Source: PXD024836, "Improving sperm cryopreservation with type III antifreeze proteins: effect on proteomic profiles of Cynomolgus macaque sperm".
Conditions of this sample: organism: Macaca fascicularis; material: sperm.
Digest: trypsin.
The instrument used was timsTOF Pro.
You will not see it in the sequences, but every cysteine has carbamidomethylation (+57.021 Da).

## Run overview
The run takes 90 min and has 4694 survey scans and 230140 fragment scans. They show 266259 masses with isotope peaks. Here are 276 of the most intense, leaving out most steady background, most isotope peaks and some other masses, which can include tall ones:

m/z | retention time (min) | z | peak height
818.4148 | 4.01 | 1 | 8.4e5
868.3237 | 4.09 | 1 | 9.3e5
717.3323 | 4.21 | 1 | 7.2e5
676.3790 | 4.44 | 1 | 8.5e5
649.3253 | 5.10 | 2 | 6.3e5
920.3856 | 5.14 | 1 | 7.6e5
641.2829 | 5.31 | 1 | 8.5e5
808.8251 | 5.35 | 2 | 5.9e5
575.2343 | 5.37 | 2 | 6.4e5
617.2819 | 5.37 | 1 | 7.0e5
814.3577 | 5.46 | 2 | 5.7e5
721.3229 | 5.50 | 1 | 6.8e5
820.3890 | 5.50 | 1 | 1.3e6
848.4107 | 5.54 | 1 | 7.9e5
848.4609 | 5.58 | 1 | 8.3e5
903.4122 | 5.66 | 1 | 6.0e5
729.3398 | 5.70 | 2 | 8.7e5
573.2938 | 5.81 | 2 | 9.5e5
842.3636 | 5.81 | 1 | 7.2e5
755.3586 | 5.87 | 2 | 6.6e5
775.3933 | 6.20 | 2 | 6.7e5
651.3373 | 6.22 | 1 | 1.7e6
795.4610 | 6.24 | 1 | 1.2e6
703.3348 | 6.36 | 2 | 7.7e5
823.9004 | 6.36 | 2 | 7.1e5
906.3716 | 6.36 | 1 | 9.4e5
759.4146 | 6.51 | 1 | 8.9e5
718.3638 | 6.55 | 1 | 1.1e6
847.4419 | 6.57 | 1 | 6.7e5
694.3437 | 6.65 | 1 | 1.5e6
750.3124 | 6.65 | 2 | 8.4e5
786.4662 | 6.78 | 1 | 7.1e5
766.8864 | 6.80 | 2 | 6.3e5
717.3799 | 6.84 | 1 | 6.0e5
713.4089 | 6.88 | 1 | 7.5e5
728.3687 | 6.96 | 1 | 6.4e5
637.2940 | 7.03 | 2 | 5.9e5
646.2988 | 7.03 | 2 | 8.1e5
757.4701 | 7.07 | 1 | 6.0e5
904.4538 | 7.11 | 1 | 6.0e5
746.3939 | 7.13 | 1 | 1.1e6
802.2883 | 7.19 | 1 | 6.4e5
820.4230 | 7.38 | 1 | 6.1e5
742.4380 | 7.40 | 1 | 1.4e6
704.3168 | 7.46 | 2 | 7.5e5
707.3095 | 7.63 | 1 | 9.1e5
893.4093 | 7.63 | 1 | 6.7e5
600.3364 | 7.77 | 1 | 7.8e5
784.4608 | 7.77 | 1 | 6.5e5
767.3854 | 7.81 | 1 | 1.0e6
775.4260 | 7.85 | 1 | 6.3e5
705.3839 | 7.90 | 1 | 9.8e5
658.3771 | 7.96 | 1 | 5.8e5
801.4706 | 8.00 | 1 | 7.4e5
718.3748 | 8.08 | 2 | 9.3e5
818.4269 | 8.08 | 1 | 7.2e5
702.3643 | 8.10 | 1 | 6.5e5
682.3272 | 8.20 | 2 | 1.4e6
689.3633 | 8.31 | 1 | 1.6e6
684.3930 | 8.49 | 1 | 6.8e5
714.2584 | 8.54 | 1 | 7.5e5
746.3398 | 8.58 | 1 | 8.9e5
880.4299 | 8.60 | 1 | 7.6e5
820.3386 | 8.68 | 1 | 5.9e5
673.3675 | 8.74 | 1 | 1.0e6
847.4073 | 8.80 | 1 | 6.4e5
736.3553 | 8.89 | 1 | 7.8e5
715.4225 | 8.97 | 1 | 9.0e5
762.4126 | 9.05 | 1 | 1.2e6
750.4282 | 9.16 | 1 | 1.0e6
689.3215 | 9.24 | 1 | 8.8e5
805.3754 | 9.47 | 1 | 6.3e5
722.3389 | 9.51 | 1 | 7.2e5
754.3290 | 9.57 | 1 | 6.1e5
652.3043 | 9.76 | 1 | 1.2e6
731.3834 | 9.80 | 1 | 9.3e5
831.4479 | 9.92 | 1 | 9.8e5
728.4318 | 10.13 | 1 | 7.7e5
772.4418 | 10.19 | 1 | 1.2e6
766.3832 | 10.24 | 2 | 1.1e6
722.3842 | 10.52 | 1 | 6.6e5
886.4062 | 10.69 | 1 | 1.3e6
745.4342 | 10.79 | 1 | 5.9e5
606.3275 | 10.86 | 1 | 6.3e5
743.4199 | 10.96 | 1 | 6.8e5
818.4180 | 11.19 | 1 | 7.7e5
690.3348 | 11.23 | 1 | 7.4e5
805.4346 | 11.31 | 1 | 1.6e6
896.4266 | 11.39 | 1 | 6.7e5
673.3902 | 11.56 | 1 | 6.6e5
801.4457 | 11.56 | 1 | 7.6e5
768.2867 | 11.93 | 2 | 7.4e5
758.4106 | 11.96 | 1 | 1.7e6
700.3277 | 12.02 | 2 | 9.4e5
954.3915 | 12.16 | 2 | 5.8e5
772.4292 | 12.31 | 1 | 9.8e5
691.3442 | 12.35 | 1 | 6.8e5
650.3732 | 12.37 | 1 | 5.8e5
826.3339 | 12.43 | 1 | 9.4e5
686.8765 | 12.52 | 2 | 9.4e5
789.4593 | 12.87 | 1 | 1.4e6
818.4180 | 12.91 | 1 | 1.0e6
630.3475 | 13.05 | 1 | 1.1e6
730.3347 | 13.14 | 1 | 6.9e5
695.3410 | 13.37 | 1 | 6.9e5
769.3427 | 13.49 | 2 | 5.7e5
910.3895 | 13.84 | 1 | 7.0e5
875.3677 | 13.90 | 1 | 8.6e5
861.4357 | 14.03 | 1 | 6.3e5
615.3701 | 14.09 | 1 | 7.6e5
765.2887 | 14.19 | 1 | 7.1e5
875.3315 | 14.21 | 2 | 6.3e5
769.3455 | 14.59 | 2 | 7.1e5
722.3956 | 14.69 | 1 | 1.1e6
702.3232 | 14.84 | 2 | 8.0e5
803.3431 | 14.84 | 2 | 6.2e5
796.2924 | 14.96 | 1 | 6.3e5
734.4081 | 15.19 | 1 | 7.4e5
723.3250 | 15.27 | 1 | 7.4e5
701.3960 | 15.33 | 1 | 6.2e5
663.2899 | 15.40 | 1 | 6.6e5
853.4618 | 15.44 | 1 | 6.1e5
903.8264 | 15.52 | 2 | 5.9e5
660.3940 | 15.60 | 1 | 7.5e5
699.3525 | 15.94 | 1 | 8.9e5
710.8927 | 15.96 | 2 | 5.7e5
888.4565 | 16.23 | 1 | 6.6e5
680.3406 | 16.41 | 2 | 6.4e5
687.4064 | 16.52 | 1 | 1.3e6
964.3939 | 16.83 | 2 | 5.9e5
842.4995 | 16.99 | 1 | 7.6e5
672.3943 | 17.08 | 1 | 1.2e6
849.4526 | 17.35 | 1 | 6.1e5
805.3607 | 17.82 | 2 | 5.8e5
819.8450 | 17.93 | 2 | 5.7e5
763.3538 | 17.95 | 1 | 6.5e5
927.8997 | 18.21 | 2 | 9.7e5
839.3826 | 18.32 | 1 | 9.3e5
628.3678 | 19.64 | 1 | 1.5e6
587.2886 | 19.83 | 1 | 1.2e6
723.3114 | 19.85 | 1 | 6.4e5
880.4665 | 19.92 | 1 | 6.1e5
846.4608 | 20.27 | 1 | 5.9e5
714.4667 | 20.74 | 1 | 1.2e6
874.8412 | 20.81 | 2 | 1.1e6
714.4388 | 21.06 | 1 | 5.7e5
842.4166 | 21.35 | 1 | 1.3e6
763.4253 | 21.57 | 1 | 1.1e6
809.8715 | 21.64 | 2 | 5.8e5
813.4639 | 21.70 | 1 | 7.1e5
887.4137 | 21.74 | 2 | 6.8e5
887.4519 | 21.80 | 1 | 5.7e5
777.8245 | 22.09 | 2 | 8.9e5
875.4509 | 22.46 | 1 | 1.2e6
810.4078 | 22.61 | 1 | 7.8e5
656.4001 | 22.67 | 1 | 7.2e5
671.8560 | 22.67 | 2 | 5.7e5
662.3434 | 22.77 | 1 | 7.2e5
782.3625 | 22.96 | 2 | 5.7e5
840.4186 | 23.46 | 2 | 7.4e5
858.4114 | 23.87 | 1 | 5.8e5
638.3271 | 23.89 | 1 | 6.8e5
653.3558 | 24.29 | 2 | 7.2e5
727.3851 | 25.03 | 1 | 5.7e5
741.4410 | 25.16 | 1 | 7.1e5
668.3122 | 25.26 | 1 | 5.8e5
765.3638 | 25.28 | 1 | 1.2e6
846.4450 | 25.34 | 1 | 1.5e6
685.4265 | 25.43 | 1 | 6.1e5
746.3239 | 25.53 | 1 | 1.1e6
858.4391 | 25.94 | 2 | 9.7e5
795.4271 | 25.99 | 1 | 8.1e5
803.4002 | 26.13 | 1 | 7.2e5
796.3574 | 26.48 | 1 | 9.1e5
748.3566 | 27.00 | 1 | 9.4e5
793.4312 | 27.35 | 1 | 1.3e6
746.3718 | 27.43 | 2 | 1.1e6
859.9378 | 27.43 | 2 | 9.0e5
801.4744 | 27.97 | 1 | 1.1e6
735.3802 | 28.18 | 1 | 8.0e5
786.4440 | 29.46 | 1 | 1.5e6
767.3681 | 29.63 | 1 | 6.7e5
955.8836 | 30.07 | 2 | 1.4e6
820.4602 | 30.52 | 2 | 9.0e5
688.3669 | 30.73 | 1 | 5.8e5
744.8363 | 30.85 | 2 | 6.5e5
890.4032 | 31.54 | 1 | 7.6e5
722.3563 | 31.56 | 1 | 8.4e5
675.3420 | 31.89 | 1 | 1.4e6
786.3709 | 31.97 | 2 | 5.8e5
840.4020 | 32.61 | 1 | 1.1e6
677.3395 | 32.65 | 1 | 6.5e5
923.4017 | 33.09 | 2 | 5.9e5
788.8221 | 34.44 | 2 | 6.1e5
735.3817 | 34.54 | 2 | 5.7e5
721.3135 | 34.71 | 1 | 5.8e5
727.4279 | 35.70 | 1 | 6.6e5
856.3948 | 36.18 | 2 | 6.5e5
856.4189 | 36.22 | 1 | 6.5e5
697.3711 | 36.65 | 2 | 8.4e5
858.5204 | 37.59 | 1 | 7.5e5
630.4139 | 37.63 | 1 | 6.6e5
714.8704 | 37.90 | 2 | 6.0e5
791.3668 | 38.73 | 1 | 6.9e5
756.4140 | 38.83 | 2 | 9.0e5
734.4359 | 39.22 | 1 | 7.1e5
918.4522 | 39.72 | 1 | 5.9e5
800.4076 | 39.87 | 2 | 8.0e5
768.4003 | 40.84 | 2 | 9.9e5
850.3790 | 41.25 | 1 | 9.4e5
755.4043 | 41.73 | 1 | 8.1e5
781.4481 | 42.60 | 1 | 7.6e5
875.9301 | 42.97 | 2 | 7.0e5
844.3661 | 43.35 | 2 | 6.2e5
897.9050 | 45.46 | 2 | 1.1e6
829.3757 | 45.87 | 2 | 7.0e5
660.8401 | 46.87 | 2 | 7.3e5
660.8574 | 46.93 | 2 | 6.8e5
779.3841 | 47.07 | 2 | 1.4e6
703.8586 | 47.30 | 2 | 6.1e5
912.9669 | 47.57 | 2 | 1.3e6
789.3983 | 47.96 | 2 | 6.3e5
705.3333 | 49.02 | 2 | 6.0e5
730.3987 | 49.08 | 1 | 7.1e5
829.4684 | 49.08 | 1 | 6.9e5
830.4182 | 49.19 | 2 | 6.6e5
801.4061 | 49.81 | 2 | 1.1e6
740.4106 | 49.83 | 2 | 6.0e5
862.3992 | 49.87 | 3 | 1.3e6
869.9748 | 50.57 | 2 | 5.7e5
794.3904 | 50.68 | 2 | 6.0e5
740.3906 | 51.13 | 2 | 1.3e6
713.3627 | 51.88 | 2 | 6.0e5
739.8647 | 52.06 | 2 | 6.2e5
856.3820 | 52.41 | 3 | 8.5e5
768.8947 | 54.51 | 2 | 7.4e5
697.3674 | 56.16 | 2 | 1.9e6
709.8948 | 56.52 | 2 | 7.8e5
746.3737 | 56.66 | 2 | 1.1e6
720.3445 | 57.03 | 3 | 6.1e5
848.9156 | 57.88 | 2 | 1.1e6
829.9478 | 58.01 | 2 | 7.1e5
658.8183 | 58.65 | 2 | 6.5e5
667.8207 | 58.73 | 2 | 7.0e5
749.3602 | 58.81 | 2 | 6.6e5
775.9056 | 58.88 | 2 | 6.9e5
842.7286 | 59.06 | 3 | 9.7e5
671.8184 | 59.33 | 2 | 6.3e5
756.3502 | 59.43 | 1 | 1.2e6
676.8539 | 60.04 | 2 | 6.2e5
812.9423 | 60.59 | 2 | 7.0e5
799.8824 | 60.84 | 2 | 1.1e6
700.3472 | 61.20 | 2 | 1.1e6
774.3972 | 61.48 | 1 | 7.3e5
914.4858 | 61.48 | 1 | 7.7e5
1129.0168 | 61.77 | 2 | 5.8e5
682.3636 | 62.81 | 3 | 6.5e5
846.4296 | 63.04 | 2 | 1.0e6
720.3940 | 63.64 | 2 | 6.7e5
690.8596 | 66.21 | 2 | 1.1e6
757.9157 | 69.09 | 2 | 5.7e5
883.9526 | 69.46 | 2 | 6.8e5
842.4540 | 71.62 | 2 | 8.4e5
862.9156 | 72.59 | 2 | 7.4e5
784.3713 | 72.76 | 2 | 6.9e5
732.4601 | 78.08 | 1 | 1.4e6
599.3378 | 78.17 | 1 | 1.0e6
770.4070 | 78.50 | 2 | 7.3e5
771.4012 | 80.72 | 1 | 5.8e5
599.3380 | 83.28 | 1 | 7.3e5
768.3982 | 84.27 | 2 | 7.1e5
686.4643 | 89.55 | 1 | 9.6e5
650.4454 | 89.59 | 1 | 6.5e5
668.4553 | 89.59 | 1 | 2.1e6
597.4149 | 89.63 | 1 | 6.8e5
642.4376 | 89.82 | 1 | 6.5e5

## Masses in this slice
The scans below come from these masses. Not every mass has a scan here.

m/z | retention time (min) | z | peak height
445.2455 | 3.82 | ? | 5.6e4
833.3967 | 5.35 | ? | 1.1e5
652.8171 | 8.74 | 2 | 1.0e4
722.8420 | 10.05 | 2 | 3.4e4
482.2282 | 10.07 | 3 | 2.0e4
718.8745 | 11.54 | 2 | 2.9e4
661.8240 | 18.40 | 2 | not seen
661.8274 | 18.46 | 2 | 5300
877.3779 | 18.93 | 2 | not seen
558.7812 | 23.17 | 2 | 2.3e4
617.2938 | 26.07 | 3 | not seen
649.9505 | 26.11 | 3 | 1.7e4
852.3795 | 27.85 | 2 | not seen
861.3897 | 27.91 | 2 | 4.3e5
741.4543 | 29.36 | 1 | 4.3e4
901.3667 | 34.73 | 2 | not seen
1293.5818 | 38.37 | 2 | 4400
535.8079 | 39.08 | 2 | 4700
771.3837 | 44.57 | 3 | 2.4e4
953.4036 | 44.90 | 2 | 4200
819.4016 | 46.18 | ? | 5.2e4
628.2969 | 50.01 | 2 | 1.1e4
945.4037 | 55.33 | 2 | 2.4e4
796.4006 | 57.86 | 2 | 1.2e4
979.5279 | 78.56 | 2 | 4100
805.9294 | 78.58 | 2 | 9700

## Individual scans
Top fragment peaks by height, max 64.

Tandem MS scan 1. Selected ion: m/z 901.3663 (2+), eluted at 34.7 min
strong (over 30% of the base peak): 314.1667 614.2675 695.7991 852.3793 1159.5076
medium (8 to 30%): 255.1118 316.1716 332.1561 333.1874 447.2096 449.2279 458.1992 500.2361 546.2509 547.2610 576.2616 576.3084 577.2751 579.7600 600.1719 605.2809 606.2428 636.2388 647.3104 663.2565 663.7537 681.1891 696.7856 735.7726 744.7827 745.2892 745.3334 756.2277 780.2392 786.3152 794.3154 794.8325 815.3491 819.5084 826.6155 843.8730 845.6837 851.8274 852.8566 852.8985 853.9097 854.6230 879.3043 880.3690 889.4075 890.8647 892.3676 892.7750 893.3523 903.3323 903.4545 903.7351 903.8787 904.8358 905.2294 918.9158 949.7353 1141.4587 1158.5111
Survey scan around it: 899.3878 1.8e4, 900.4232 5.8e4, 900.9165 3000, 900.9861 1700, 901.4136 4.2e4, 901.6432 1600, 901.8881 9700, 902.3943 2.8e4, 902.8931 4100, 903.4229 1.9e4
Assigned peaks: 333.1874 [y(2) +WK]; 576.2616 [y(4) +QD]; 647.3104 [y(5) +A]; 889.4075 [y(7) +NQ]; 1158.5111 [y(10) +PGD]; 579.7600 [y(10)^2]; 663.2565 [y(11)^2 +S[+79.9663]]; 744.7827 [y(12)^2 +Y]; 794.3154 [y(13)^2 +V]; 851.8274 [y(14)^2 +D]; 314.1667 [b(3) +VDV]; 1141.4587 [y(10)-NH3]; 614.2675 [y(11)-H3PO4^2]; 695.7991 [y(12)-H3PO4^2]; 735.7726 [y(12)-H2O^2]; 745.3334 [y(13)-H3PO4^2]; 546.2509 [b(5)-H3PO4]; 815.3491 [b(8)-H3PO4]; 852.3793 [prec-H3PO4^2]; 892.3676 [prec-H2O^2]; 663.7537 [y(11)^2 isotope]
Leading candidate: VDVYS[+79.9663]PGDNQAQDWK
Confidence: very high

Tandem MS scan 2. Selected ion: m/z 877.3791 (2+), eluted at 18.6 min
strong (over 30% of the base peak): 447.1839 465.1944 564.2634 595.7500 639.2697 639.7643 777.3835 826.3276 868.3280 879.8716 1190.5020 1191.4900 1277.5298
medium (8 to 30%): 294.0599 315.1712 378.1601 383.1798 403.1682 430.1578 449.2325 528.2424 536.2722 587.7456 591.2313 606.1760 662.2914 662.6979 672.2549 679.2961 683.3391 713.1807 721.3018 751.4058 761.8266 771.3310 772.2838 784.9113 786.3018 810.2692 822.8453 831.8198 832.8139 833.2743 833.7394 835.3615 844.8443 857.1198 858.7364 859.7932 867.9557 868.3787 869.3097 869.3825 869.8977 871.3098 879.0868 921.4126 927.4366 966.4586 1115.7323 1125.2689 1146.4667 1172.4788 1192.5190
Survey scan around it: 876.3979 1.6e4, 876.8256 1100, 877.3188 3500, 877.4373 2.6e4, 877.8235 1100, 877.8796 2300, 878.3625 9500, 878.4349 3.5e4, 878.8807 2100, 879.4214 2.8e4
Assigned peaks: none made
Leading candidate: no peptide assigned

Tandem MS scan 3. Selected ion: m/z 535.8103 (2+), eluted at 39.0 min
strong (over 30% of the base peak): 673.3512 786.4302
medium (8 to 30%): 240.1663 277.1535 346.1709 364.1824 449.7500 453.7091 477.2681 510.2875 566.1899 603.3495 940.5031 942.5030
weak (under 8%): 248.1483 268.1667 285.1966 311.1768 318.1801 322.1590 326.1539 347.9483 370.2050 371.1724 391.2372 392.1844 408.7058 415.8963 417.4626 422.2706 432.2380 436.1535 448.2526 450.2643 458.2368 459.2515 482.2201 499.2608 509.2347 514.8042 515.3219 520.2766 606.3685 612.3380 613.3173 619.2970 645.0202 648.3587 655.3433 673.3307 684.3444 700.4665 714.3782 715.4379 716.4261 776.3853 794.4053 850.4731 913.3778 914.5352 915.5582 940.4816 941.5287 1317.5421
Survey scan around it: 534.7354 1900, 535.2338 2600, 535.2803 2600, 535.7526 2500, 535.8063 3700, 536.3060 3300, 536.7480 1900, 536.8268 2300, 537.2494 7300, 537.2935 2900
Assigned peaks: 510.2875 [y(4)]; 673.3512 [y(5) +Y]; 786.4302 [y(6) +L]; 648.3587 [b(5)]; 655.3433 [y(5)-H2O]; 940.5031 [y(7)-NH3]; 268.1667 [b(2)-NH3]; 346.1709 [int. LYS-H2O]; 364.1824 [int. LYS]; 448.2526 [int. K[+43.0058]LY]; 477.2681 [int. LYSL]
Leading candidate: LK[+43.0058]LYSLYK
Confidence: moderate
Not ruled out: [+43.0058]-LKLYSLYK - very low

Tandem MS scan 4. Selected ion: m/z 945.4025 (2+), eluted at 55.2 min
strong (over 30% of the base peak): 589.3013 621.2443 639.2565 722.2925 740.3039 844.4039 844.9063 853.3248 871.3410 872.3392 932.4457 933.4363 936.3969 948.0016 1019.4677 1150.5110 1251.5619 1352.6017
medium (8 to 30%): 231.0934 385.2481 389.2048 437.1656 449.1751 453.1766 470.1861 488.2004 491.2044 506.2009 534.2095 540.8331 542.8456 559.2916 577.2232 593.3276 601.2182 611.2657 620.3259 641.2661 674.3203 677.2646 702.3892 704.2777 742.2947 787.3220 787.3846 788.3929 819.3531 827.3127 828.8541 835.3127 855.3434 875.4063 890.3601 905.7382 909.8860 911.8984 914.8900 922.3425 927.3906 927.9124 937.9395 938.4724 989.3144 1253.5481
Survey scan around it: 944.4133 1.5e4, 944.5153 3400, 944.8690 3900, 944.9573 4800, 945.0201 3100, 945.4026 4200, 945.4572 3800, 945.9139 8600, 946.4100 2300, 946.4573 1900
Assigned peaks: 589.3013 [y(4)]; 702.3892 [y(5) +I]; 932.4457 [y(7) +DD]; 1019.4677 [y(8) +S]; 1150.5110 [y(9) +M]; 1251.5619 [y(10) +T]; 1352.6017 [y(11) +T]; 909.8860 [y(15)^2]; 437.1656 [b(4)]; 639.2565 [b(6) +TT]; 740.3039 [b(7) +T]; 871.3410 [b(8) +M]; 819.3531 [y(14)-H2O^2]; 621.2443 [b(6)-H2O]; 722.2925 [b(7)-H2O]; 853.3248 [b(8)-H2O]; 611.2657 [a(6)]; 936.3969 [prec-H2O^2]; 872.3392 [b(8) isotope]
Leading candidate: AYSDTTTMSDDIDWLR
Confidence: very high

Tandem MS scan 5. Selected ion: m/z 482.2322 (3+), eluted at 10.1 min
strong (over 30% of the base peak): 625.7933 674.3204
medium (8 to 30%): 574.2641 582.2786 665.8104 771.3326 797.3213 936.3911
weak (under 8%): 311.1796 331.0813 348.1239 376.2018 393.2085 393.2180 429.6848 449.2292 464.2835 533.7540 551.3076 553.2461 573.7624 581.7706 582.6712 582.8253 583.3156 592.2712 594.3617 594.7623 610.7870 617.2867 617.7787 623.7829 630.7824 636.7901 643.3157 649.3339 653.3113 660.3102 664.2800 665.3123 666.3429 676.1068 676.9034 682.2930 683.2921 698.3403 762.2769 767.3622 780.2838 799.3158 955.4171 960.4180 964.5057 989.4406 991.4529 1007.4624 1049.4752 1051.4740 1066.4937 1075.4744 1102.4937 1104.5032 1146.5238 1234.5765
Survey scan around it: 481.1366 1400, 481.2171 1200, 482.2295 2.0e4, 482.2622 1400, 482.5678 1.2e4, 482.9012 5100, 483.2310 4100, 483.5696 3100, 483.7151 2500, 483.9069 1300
Assigned peaks: 393.2180 [y(3) +FAR]; 553.2461 [y(4) +C]; 682.2930 [y(5) +E]; 797.3213 [y(6) +D]; 1066.4937 [y(8) +IR]; 533.7540 [y(8)^2]; 582.2786 [y(9)^2 +P]; 625.7933 [y(10)^2 +S]; 674.3204 [y(11)^2 +P]; 376.2018 [y(3)-NH3]; 664.2800 [y(5)-H2O]; 780.2838 [y(6)-NH3]; 936.3911 [y(7)-NH3]; 1049.4752 [y(8)-NH3]; 1146.5238 [y(9)-NH3]; 573.7624 [y(9)-NH3^2]; 617.2867 [y(10)-NH3^2]; 665.3123 [y(11)-H2O^2]; 665.8104 [y(11)-NH3^2]; 771.3326 [int. PIRDEC]
Leading candidate: PPSPIRDECFAR
Confidence: very high

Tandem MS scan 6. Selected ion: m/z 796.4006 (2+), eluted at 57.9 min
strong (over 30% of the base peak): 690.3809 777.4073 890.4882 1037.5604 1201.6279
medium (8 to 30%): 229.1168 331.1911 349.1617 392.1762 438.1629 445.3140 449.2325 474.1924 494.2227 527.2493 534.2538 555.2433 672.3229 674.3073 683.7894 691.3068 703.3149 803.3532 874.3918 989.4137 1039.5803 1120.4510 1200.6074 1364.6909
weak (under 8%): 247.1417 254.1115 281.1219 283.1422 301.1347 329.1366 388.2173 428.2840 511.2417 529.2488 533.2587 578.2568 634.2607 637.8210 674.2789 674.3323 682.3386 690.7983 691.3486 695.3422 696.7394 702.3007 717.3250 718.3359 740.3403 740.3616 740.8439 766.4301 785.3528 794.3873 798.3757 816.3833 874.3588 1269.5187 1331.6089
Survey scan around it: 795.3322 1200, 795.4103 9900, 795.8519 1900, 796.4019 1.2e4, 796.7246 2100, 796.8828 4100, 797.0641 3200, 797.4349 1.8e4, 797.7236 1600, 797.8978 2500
Assigned peaks: 331.1911 [y(3) +SPK]; 690.3809 [y(6) +PYV]; 777.4073 [y(7) +S]; 890.4882 [y(8) +L]; 1037.5604 [y(9) +F]; 1200.6074 [y(10) +Y]; 682.3386 [y(11)^2 +Y]; 229.1168 [b(2) +VE]; 392.1762 [b(3) +Y]; 555.2433 [b(4) +Y]; 702.3007 [b(5) +F]; 674.3073 [a(5)]
Leading candidate: VEYYFLSPYVSPK
Confidence: very high

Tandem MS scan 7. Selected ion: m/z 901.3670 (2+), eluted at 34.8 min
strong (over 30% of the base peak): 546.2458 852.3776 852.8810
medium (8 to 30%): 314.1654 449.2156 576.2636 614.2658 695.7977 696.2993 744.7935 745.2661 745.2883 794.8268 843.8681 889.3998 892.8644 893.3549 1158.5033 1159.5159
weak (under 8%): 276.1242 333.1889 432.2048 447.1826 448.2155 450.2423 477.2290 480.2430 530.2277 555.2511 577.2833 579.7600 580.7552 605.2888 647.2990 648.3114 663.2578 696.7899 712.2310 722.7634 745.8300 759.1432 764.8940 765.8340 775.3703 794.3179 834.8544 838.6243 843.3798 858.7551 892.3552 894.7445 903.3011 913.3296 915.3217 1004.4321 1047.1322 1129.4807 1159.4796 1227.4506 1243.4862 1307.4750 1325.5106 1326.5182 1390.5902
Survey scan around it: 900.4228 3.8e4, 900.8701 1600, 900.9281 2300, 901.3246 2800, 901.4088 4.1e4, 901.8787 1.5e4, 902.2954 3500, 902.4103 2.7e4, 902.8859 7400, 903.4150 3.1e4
The same precursor as scan 1 and at about the same time. The peaks in common include that scan's y(4), y(5), y(7), y(10), y(10)^2, y(11)^2, y(12)^2 and y(13)^2.
Assigned peaks: 333.1889 [y(2) +WK]; 448.2155 [y(3) +D]; 576.2636 [y(4) +Q]; 647.2990 [y(5) +A]; 775.3703 [y(6) +Q]; 889.3998 [y(7) +N]; 1004.4321 [y(8) +D]; 1158.5033 [y(10) +PG]; 579.7600 [y(10)^2]; 1325.5106 [y(11) +S[+79.9663]]; 663.2578 [y(11)^2]; 744.7935 [y(12)^2 +Y]; 794.3179 [y(13)^2 +V]; 314.1654 [b(3) +VDV]; 477.2290 [b(4) +Y]; 913.3296 [b(8)]; 1307.4750 [y(11)-H2O]; 614.2658 [y(11)-H3PO4^2]; 1390.5902 [y(12)-H3PO4]; 695.7977 [y(12)-H3PO4^2]; 546.2458 [b(5)-H3PO4]; 852.3776 [prec-H3PO4^2]; 892.3552 [prec-H2O^2]; 892.8644 [prec-NH3^2]; 696.2993 [y(12)-H3PO4^2 isotope]; 745.2883 [y(12)^2 isotope]; 852.8810 [prec-H3PO4^2 isotope]; 1159.5159 [y(10) isotope]; 1326.5182 [y(11) isotope]
Leading candidate: VDVYS[+79.9663]PGDNQAQDWK
Confidence: very high

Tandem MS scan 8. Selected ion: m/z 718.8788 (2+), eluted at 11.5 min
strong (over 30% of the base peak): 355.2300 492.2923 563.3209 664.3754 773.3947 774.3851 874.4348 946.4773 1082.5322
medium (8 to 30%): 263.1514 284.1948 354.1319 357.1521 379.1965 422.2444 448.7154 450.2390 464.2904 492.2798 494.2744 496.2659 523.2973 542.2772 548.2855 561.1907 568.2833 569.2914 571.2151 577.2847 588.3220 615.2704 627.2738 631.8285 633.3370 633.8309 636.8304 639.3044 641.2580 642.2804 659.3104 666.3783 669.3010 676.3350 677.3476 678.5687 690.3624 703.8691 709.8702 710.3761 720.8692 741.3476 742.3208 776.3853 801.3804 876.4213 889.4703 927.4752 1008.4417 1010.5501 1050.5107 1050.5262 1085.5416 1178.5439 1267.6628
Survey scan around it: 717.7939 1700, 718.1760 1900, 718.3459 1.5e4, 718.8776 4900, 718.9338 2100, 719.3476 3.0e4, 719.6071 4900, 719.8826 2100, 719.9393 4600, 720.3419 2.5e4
Assigned peaks: 548.2855 [y(4)]; 676.3350 [y(5) +Q]; 773.3947 [y(6) +P]; 874.4348 [y(7) +T]; 1082.5322 [y(9) +HA]; 577.2847 [y(10)^2 +A]; 633.8309 [y(11)^2 +I]; 690.3624 [y(12)^2 +I]; 284.1948 [b(3) +GII]; 355.2300 [b(4) +A]; 492.2923 [b(5) +H]; 563.3209 [b(6) +A]; 664.3754 [b(7) +T]; 889.4703 [b(9) +PQ]; 659.3104 [y(5)-NH3]; 927.4752 [y(8)-H2O]; 568.2833 [y(10)-H2O^2]; 636.8304 [b(12)-H2O^2]; 709.8702 [prec-H2O^2]; 710.3761 [prec-NH3^2]
Leading candidate: GIIAHATPQCQIK
Confidence: very high

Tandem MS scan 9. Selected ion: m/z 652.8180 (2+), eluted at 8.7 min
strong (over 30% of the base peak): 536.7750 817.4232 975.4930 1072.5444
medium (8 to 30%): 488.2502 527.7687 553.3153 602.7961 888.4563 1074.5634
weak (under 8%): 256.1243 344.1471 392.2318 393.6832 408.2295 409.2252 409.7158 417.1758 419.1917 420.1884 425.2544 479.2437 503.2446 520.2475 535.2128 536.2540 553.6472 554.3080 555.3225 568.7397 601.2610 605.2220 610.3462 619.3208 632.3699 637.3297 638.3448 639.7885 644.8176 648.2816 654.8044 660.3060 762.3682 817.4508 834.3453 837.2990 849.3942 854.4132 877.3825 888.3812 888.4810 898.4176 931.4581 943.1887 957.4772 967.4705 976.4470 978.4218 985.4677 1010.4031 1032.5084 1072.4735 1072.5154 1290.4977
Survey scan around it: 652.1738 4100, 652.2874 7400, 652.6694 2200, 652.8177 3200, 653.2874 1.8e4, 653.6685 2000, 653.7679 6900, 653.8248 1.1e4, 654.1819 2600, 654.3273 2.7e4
Assigned peaks: 425.2544 [y(3) +HLR]; 553.3153 [y(4) +Q]; 817.4232 [y(6) +YT]; 888.4563 [y(7) +A]; 975.4930 [y(8) +S]; 488.2502 [y(8)^2]; 1072.5444 [y(9) +P]; 536.7750 [y(9)^2]; 417.1758 [b(4)]; 408.2295 [y(3)-NH3]; 637.3297 [y(5)-NH3]; 957.4772 [y(8)-H2O]; 479.2437 [y(8)-H2O^2]; 527.7687 [y(9)-H2O^2]; 256.1243 [int. PSA]; 419.1917 [int. PSAY]
Leading candidate: TMPSAYTQHLR
Confidence: very high

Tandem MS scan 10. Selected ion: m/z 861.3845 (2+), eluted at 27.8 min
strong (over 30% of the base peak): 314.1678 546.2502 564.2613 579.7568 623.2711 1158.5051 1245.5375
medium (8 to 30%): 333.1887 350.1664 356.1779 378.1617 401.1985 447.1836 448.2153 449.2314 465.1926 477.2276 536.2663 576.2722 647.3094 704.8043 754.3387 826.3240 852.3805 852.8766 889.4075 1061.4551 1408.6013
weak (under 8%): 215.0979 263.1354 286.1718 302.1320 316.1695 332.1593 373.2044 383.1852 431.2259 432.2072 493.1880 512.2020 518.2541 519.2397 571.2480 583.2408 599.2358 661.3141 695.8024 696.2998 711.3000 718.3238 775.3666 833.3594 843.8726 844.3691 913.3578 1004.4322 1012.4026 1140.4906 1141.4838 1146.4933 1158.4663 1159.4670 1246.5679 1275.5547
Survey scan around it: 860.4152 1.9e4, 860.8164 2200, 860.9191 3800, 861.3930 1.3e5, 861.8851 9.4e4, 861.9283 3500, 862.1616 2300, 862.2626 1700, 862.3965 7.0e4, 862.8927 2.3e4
Compared with scan 1, this peptide measures about 79.96 Da lighter. The peaks in common include that scan's b(3), y(2), y(4), y(5), y(7), y(10) and y(10)^2. Moved by the same mass, divided by the ion's charge: scan 1's y(11)^2 to 623.2711, y(12)^2 to 704.8043, y(13)^2 to 754.3387.
Assigned peaks: 333.1887 [y(2) +WK]; 448.2153 [y(3) +D]; 576.2722 [y(4) +Q]; 647.3094 [y(5) +A]; 775.3666 [y(6) +Q]; 889.4075 [y(7) +N]; 1004.4322 [y(8) +D]; 1061.4551 [y(9) +G]; 1158.5051 [y(10) +P]; 579.7568 [y(10)^2]; 1245.5375 [y(11) +S]; 623.2711 [y(11)^2]; 1408.6013 [y(12) +Y]; 704.8043 [y(12)^2]; 754.3387 [y(13)^2 +V]; 215.0979 [b(2) +VD]; 314.1678 [b(3) +V]; 477.2276 [b(4) +Y]; 564.2613 [b(5) +S]; 661.3141 [b(6) +P]; 833.3594 [b(8) +GD]; 1146.4933 [b(11) +NQA]; 1140.4906 [y(10)-H2O]; 1141.4838 [y(10)-NH3]; 571.2480 [y(10)-NH3^2]; 695.8024 [y(12)-H2O^2]; 546.2502 [b(5)-H2O]; 286.1718 [a(3)]; 536.2663 [a(5)]; 852.3805 [prec-H2O^2]; 852.8766 [prec-NH3^2]; 263.1354 [int. VY]; 332.1593 [int. VYS-H2O]; 350.1664 [int. VYS]; 378.1617 [int. DVY]; 465.1926 [int. DVYS]; 512.2020 [int. PGDNQ]; 583.2408 [int. PGDNQA]; 696.2998 [y(12)-H2O^2 isotope]
Leading candidate: VDVYSPGDNQAQDWK
Confidence: very high

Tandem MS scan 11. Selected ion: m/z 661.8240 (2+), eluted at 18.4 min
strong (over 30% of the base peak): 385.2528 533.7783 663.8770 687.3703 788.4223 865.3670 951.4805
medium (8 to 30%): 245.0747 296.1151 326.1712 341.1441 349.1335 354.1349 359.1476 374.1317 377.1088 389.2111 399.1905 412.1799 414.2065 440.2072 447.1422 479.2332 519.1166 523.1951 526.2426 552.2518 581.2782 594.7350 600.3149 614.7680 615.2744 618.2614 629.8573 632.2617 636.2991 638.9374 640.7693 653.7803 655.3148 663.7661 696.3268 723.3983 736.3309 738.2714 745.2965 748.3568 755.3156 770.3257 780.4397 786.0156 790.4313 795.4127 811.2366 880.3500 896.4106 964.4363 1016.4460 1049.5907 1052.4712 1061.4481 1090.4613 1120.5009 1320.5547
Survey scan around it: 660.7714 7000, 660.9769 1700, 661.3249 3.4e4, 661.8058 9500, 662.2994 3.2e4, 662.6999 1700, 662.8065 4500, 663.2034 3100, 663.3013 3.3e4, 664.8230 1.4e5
Assigned peaks: 385.2528 [y(3) +PLR]; 687.3703 [y(6) +SSQ]; 788.4223 [y(7) +T]; 951.4805 [y(8) +Y]; 618.2614 [b(5)-H2O]
Leading candidate: EEIYTSSQPLR
Confidence: high

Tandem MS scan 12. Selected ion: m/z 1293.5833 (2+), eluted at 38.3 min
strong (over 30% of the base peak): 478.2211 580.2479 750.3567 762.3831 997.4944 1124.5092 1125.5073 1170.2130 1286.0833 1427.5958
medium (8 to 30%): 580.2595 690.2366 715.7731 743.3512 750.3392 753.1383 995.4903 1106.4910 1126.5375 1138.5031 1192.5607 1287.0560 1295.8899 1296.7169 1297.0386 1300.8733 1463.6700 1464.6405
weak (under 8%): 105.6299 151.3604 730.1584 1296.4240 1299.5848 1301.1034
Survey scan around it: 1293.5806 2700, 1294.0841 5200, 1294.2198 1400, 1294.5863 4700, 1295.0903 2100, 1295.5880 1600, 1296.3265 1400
Assigned peaks: 580.2595 [y(6)]; 750.3567 [y(8) +AV]; 1192.5607 [y(23)^2]; 478.2211 [b(4)]; 995.4903 [b(9)]; 1124.5092 [b(10) +E]
Leading candidate: TTQFPSVYAEPGAEQTEAVGDSSSK
Confidence: low

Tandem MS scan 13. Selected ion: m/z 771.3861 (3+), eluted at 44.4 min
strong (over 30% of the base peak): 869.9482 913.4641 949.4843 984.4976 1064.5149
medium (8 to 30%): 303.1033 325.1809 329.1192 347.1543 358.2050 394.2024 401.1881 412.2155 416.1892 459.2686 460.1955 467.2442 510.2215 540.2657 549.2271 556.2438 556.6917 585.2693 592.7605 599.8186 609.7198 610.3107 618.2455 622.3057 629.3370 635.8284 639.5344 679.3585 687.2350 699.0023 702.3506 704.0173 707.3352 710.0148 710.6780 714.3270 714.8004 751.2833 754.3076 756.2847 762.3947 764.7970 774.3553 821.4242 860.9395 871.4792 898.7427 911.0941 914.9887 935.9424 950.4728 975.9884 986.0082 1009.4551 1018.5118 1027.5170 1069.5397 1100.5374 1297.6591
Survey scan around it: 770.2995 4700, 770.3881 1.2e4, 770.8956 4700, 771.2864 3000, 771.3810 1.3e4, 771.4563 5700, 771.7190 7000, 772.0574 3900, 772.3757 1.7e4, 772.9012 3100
Assigned peaks: 599.8186 [y(10)^2]; 821.4242 [y(14)^2]; 869.9482 [y(15)^2 +P]; 913.4641 [y(16)^2 +S]; 984.4976 [y(18)^2 +AA]; 1064.5149 [y(19)^2 +C]; 710.0148 [y(19)^3]; 416.1892 [b(4)]; 860.9395 [y(15)-H2O^2]; 975.9884 [y(18)-NH3^2]; 556.2438 [b(6)-H2O]
Leading candidate: IACAASPAICVANTHLLYNPR
Confidence: high

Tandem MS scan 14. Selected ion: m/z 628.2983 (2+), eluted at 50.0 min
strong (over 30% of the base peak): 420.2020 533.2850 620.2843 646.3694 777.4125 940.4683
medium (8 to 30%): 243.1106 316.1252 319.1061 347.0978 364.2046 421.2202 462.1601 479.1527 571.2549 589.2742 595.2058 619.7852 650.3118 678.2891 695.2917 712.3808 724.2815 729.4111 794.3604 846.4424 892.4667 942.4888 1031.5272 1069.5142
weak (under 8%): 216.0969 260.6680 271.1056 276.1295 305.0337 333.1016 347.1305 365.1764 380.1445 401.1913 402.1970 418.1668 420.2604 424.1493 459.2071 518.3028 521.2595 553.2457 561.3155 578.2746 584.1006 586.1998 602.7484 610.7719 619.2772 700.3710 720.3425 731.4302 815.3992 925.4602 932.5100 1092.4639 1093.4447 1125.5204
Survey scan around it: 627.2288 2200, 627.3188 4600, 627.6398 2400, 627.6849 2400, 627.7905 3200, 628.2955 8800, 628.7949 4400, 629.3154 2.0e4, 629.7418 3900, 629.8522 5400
Assigned peaks: 420.2020 [y(4)]; 533.2850 [y(5) +L]; 646.3694 [y(6) +L]; 777.4125 [y(7) +M]; 940.4683 [y(8) +Y]; 1069.5142 [y(9) +E]; 316.1252 [b(2) +WE]; 402.1970 [y(4)-H2O]; 619.7852 [prec-NH3^2]; 424.1493 [int. EYM]
Leading candidate: WEYMLLGTDK
Confidence: very high

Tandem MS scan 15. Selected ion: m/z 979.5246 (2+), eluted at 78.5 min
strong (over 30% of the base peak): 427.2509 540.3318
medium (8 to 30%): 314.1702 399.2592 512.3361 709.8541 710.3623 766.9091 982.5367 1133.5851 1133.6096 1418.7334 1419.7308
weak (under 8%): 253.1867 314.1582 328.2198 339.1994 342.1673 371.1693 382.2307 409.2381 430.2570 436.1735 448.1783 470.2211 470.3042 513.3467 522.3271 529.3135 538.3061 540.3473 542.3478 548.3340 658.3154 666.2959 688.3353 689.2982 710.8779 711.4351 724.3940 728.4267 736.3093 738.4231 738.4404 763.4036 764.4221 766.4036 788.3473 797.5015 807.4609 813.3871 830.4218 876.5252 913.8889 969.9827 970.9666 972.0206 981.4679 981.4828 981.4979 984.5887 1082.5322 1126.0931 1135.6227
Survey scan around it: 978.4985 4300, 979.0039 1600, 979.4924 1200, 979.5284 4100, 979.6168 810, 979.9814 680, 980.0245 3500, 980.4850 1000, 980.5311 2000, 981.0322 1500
Assigned peaks: 876.5252 [y(8)]; 1133.6096 [y(10) +PC]; 1418.7334 [y(13) +PTS]; 766.4036 [y(14)^2 +I]; 314.1702 [b(3) +LAE]; 427.2509 [b(4) +L]; 540.3318 [b(5) +I]; 738.4404 [b(7) +PT]; 513.3467 [y(5)-H2O]; 409.2381 [b(4)-H2O]; 522.3271 [b(5)-H2O]; 807.4609 [b(8)-H2O]; 399.2592 [a(4)]; 328.2198 [int. TLI]; 1419.7308 [y(13) isotope]
Leading candidate: LAELIPTSPCLMTLISAK
Confidence: high

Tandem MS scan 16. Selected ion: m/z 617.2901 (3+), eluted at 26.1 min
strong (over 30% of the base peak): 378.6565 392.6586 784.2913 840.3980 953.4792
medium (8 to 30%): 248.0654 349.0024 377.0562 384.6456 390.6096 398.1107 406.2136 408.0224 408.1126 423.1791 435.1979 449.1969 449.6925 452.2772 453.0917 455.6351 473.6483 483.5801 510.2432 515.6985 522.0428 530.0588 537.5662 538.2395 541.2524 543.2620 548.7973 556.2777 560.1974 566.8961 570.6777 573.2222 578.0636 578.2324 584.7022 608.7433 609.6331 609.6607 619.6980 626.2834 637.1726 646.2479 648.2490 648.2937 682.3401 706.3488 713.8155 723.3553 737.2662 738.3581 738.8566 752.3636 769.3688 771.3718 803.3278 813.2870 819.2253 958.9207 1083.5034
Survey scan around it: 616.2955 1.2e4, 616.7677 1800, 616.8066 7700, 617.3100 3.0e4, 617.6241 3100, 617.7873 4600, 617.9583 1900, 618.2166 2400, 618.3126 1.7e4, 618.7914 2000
Assigned peaks: 682.3401 [y(6)]; 769.3688 [y(7) +S]; 840.3980 [y(8) +A]; 953.4792 [y(9) +L]; 248.0654 [b(2) +SC]; 560.1974 [b(5) +KS[-18.0106]D]; 784.2913 [b(7) +SH]; 392.6586 [b(7)^2]; 449.1969 [b(8)^2 +L]; 541.2524 [b(10)^2 +LA]; 713.8155 [b(13)-H2O^2]
Leading candidate: SCKS[-18.0106]DSHLLASFETGTK
Confidence: very low
Not ruled out: SCKSDS[-18.0106]HLLASFETGTK - very low; SCKSD[-18.0106]SHLLASFETGTK - very low

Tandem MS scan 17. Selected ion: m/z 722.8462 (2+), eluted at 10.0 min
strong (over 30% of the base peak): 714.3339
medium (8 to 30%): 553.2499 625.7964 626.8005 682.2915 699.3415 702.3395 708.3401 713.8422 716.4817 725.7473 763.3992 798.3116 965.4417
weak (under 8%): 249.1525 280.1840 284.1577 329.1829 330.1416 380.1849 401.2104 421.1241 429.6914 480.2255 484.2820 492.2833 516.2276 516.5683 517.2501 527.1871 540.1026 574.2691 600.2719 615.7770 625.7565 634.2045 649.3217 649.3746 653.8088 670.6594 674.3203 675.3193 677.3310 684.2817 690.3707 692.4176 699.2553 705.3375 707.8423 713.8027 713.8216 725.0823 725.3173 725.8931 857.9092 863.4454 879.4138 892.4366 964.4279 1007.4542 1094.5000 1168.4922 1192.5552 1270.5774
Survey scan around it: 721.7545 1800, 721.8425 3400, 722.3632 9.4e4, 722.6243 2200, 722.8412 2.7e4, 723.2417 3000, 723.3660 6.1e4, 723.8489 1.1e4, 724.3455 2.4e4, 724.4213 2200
Same neutral mass as scan 5, in a different charge state and at about the same time. The peaks in common include scan 5's y(4), y(5), y(10)^2 and y(11)^2.
Assigned peaks: 553.2499 [y(4)]; 682.2915 [y(5) +E]; 625.7964 [y(10)^2]; 674.3203 [y(11)^2 +P]; 492.2833 [b(5)]; 763.3992 [b(7) +RD]; 892.4366 [b(8) +E]; 600.2719 [b(10)^2 +CF]; 1270.5774 [b(11) +A]; 713.8422 [prec-H2O^2]; 714.3339 [prec-NH3^2]
Leading candidate: PPSPIRDECFAR
Confidence: very high

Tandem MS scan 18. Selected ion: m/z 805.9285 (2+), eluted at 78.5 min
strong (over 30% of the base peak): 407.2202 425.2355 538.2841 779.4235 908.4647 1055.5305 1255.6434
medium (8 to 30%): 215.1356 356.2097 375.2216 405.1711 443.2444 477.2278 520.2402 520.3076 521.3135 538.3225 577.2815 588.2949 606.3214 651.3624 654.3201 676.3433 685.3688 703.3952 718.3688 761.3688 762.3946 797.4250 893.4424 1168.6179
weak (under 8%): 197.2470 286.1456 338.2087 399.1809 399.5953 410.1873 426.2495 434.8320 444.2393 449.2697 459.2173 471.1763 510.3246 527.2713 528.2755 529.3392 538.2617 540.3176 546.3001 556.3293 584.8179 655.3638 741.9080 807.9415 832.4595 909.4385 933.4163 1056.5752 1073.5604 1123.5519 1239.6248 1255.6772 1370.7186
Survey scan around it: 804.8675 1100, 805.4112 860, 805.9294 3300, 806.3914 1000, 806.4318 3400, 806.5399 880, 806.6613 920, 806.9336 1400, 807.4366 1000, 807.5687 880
Assigned peaks: 375.2216 [y(3) +EVK]; 538.2841 [y(4) +Y]; 651.3624 [y(5) +I]; 779.4235 [y(6) +Q]; 908.4647 [y(7) +E]; 1055.5305 [y(8) +F]; 528.2755 [y(8)^2]; 1168.6179 [y(9) +I]; 584.8179 [y(9)^2]; 1255.6434 [y(10) +S]; 356.2097 [b(3) +ELI]; 443.2444 [b(4) +S]; 556.3293 [b(5) +I]; 703.3952 [b(6) +F]; 762.3946 [y(6)-NH3]; 338.2087 [b(3)-H2O]; 425.2355 [b(4)-H2O]; 538.3225 [b(5)-H2O]; 215.1356 [a(2)]; 797.4250 [prec-NH3^2]; 405.1711 [int. FEQ]; 477.2278 [int. SIFE]
Leading candidate: ELISIFEQIYEVK
Confidence: very high

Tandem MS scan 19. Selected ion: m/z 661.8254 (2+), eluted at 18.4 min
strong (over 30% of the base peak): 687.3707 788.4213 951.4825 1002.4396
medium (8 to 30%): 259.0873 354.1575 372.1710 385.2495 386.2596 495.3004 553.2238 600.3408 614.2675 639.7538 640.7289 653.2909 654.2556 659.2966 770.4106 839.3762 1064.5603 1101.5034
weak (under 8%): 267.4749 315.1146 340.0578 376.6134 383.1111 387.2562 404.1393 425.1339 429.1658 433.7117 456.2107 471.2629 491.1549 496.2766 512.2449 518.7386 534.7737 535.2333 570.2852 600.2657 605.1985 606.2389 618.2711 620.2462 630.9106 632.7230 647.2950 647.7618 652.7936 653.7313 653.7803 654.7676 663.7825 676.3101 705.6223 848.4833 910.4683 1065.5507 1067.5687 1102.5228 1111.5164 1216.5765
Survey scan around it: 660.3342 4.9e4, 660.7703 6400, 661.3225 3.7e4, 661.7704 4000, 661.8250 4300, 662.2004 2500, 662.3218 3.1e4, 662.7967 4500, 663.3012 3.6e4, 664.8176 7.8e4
The same precursor as scan 11 and at about the same time. Shared peaks include scan 11's y(3), y(6), y(7) and y(8).
Assigned peaks: 385.2495 [y(3) +PLR]; 600.3408 [y(5) +SQ]; 687.3707 [y(6) +S]; 788.4213 [y(7) +T]; 951.4825 [y(8) +Y]; 1064.5603 [y(9) +I]; 259.0873 [b(2) +EE]; 372.1710 [b(3) +I]; 535.2333 [b(4) +Y]; 495.3004 [y(4)-H2O]; 496.2766 [y(4)-NH3]; 770.4106 [y(7)-H2O]; 354.1575 [b(3)-H2O]; 618.2711 [b(5)-H2O]
Leading candidate: EEIYTSSQPLR
Confidence: very high

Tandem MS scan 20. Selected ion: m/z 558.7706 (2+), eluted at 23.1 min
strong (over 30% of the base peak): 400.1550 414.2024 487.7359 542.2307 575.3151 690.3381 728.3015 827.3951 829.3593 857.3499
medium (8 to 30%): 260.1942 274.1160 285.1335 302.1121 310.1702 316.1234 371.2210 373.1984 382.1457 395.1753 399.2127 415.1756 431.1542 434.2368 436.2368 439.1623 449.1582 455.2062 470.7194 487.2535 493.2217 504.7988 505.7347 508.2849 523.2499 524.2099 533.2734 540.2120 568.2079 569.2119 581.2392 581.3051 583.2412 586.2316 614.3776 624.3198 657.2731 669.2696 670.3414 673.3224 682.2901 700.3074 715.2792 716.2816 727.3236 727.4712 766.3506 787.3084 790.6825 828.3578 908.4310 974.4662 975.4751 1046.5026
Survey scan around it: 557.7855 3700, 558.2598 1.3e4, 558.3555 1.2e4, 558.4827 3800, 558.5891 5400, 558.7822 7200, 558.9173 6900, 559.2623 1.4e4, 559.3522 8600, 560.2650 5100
Assigned peaks: 260.1942 [y(2) +LK]; 575.3151 [y(4) +WE]; 690.3381 [y(5) +D]; 827.3951 [y(6) +H]; 414.2024 [y(6)^2]; 974.4662 [y(7) +F]; 487.7359 [y(7)^2]; 523.2499 [y(8)^2 +A]; 542.2307 [b(5)]; 728.3015 [b(6) +W]; 857.3499 [b(7) +E]; 371.2210 [y(3)-H2O]; 829.3593 [a(7)]; 274.1160 [int. DW-CO]; 285.1335 [int. FH]; 302.1121 [int. DW]; 316.1234 [int. WE]; 400.1550 [int. FHD]; 431.1542 [int. DWE]; 568.2079 [int. HDWE]; 586.2316 [int. FHDW]
Leading candidate: AAFHDWELK
Confidence: very high

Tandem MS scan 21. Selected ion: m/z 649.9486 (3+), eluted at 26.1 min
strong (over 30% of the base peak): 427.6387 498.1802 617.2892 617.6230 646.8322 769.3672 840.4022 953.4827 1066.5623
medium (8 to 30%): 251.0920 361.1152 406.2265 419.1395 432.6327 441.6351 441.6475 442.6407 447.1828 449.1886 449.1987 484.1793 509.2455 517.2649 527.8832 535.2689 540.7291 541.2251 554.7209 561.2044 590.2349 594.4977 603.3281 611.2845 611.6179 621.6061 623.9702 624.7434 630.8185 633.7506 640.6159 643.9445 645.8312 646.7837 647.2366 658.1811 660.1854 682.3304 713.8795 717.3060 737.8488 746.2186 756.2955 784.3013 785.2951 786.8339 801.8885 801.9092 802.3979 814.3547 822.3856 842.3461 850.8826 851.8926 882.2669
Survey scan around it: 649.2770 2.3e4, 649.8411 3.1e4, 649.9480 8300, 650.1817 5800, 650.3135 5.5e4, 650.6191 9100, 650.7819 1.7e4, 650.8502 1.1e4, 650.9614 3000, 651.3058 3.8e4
Assigned peaks: 406.2265 [y(4)]; 535.2689 [y(5) +E]; 682.3304 [y(6) +F]; 769.3672 [y(7) +S]; 840.4022 [y(8) +A]; 953.4827 [y(9) +L]; 1066.5623 [y(10) +L]; 645.8312 [y(12)^2 +SH]; 786.8339 [y(14)^2 +S[+79.9663]D]; 850.8826 [y(15)^2 +K]; 658.1811 [b(5)]; 882.2669 [b(7) +SH]; 441.6475 [b(7)^2]; 498.1802 [b(8)^2 +L]; 554.7209 [b(9)^2 +L]; 590.2349 [b(10)^2 +A]; 633.7506 [b(11)^2 +S]; 517.2649 [y(5)-H2O]; 822.3856 [y(8)-H2O]; 737.8488 [y(14)-H3PO4^2]; 801.9092 [y(15)-H3PO4^2]; 647.2366 [b(6)-H3PO4]; 784.3013 [b(7)-H3PO4]; 432.6327 [b(7)-H2O^2]; 449.1987 [b(8)-H3PO4^2]; 624.7434 [b(11)-H2O^2]; 842.3461 [b(15)-NH3^2]; 617.2892 [prec-H3PO4^3]; 643.9445 [prec-H2O^3]
Leading candidate: SCKS[+79.9663]DSHLLASFETGTK
Confidence: high

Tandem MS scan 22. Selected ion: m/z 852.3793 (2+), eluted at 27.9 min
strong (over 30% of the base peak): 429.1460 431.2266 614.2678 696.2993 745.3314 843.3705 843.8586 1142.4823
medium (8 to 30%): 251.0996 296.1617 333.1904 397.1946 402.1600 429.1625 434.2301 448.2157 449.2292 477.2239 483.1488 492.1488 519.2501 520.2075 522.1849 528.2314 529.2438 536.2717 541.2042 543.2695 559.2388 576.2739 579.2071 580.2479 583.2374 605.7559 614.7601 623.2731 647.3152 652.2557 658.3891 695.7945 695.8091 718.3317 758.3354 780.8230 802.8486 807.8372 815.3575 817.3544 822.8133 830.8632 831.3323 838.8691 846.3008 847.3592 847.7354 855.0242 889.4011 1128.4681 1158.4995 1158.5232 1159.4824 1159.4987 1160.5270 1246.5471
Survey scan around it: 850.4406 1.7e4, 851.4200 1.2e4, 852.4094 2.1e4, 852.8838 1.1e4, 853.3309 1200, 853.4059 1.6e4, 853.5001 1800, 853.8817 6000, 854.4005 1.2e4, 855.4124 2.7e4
Assigned peaks: 333.1904 [y(2) +WK]; 448.2157 [y(3) +D]; 576.2739 [y(4) +Q]; 647.3152 [y(5) +A]; 889.4011 [y(7) +NQ]; 1158.5232 [y(10) +PGD]; 623.2731 [y(11)^2 +S]; 802.8486 [y(14)^2 +D[-18.0106]VY]; 296.1617 [b(3) +VD[-18.0106]V]; 815.3575 [b(8)]; 758.3354 [y(6)-NH3]; 614.2678 [y(11)-H2O^2]; 614.7601 [y(11)-NH3^2]; 695.8091 [y(12)-H2O^2]; 696.2993 [y(12)-NH3^2]; 745.3314 [y(13)-H2O^2]; 843.3705 [prec-H2O^2]; 843.8586 [prec-NH3^2]
Leading candidate: VD[-18.0106]VYSPGDNQAQDWK
Confidence: low
Not ruled out: VDVYS[-18.0106]PGDNQAQDWK - low

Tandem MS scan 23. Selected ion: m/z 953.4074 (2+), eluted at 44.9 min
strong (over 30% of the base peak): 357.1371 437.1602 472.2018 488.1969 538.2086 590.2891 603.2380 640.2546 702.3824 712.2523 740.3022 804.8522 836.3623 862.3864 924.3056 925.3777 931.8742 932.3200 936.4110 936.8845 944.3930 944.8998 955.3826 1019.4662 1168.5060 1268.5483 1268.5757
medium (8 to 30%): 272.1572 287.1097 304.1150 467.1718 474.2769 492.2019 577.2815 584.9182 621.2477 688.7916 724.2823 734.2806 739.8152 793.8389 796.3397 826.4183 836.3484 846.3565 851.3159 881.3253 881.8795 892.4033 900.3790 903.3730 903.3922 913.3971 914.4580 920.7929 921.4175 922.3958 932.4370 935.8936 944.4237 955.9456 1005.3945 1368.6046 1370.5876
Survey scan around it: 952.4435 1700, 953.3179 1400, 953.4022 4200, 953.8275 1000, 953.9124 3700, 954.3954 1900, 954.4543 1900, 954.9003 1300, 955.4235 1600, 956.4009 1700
Compared with scan 4, this peptide measures about 16.01 Da heavier. Recurring here: that scan's b(4), b(7), y(5), y(7) and y(8). Shifted by that mass: scan 4's y(11) to 1368.6046.
Assigned peaks: 474.2769 [y(3) +WLR]; 702.3824 [y(5) +ID]; 932.4370 [y(7) +DD]; 1019.4662 [y(8) +S]; 1368.6046 [y(11) +TTM[+15.9949]]; 836.3623 [y(14)^2 +SDT]; 437.1602 [b(4)]; 538.2086 [b(5) +T]; 740.3022 [b(7) +TT]; 621.2477 [b(6)-H2O]; 944.3930 [prec-H2O^2]; 944.8998 [prec-NH3^2]; 467.1718 [int. YSDT]
Leading candidate: AYSDTTTM[+15.9949]SDDIDWLR
Confidence: very high

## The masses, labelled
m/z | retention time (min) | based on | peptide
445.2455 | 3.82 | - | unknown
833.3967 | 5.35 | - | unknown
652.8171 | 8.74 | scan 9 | TMPSAYTQHLR
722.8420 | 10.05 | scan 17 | PPSPIRDECFAR
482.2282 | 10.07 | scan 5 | PPSPIRDECFAR
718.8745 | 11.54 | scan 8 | GIIAHATPQCQIK
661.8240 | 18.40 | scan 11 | EEIYTSSQPLR
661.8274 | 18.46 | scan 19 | EEIYTSSQPLR
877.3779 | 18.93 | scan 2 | unknown
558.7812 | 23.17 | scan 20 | AAFHDWELK
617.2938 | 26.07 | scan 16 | SCKS[-18.0106]DSHLLASFETGTK (only a guess)
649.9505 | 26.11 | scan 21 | SCKS[+79.9663]DSHLLASFETGTK
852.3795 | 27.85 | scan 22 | VD[-18.0106]VYSPGDNQAQDWK (site uncertain)
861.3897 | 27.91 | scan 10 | VDVYSPGDNQAQDWK
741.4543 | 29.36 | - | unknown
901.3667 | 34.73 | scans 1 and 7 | VDVYS[+79.9663]PGDNQAQDWK
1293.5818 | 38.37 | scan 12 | TTQFPSVYAEPGAEQTEAVGDSSSK (uncertain)
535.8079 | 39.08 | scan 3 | LK[+43.0058]LYSLYK (site uncertain)
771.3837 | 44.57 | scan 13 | IACAASPAICVANTHLLYNPR
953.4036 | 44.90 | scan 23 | AYSDTTTM[+15.9949]SDDIDWLR
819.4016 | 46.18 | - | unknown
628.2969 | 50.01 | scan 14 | WEYMLLGTDK
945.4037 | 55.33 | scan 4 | AYSDTTTMSDDIDWLR
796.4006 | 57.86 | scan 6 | VEYYFLSPYVSPK
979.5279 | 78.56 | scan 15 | LAELIPTSPCLMTLISAK
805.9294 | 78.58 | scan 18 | ELISIFEQIYEVK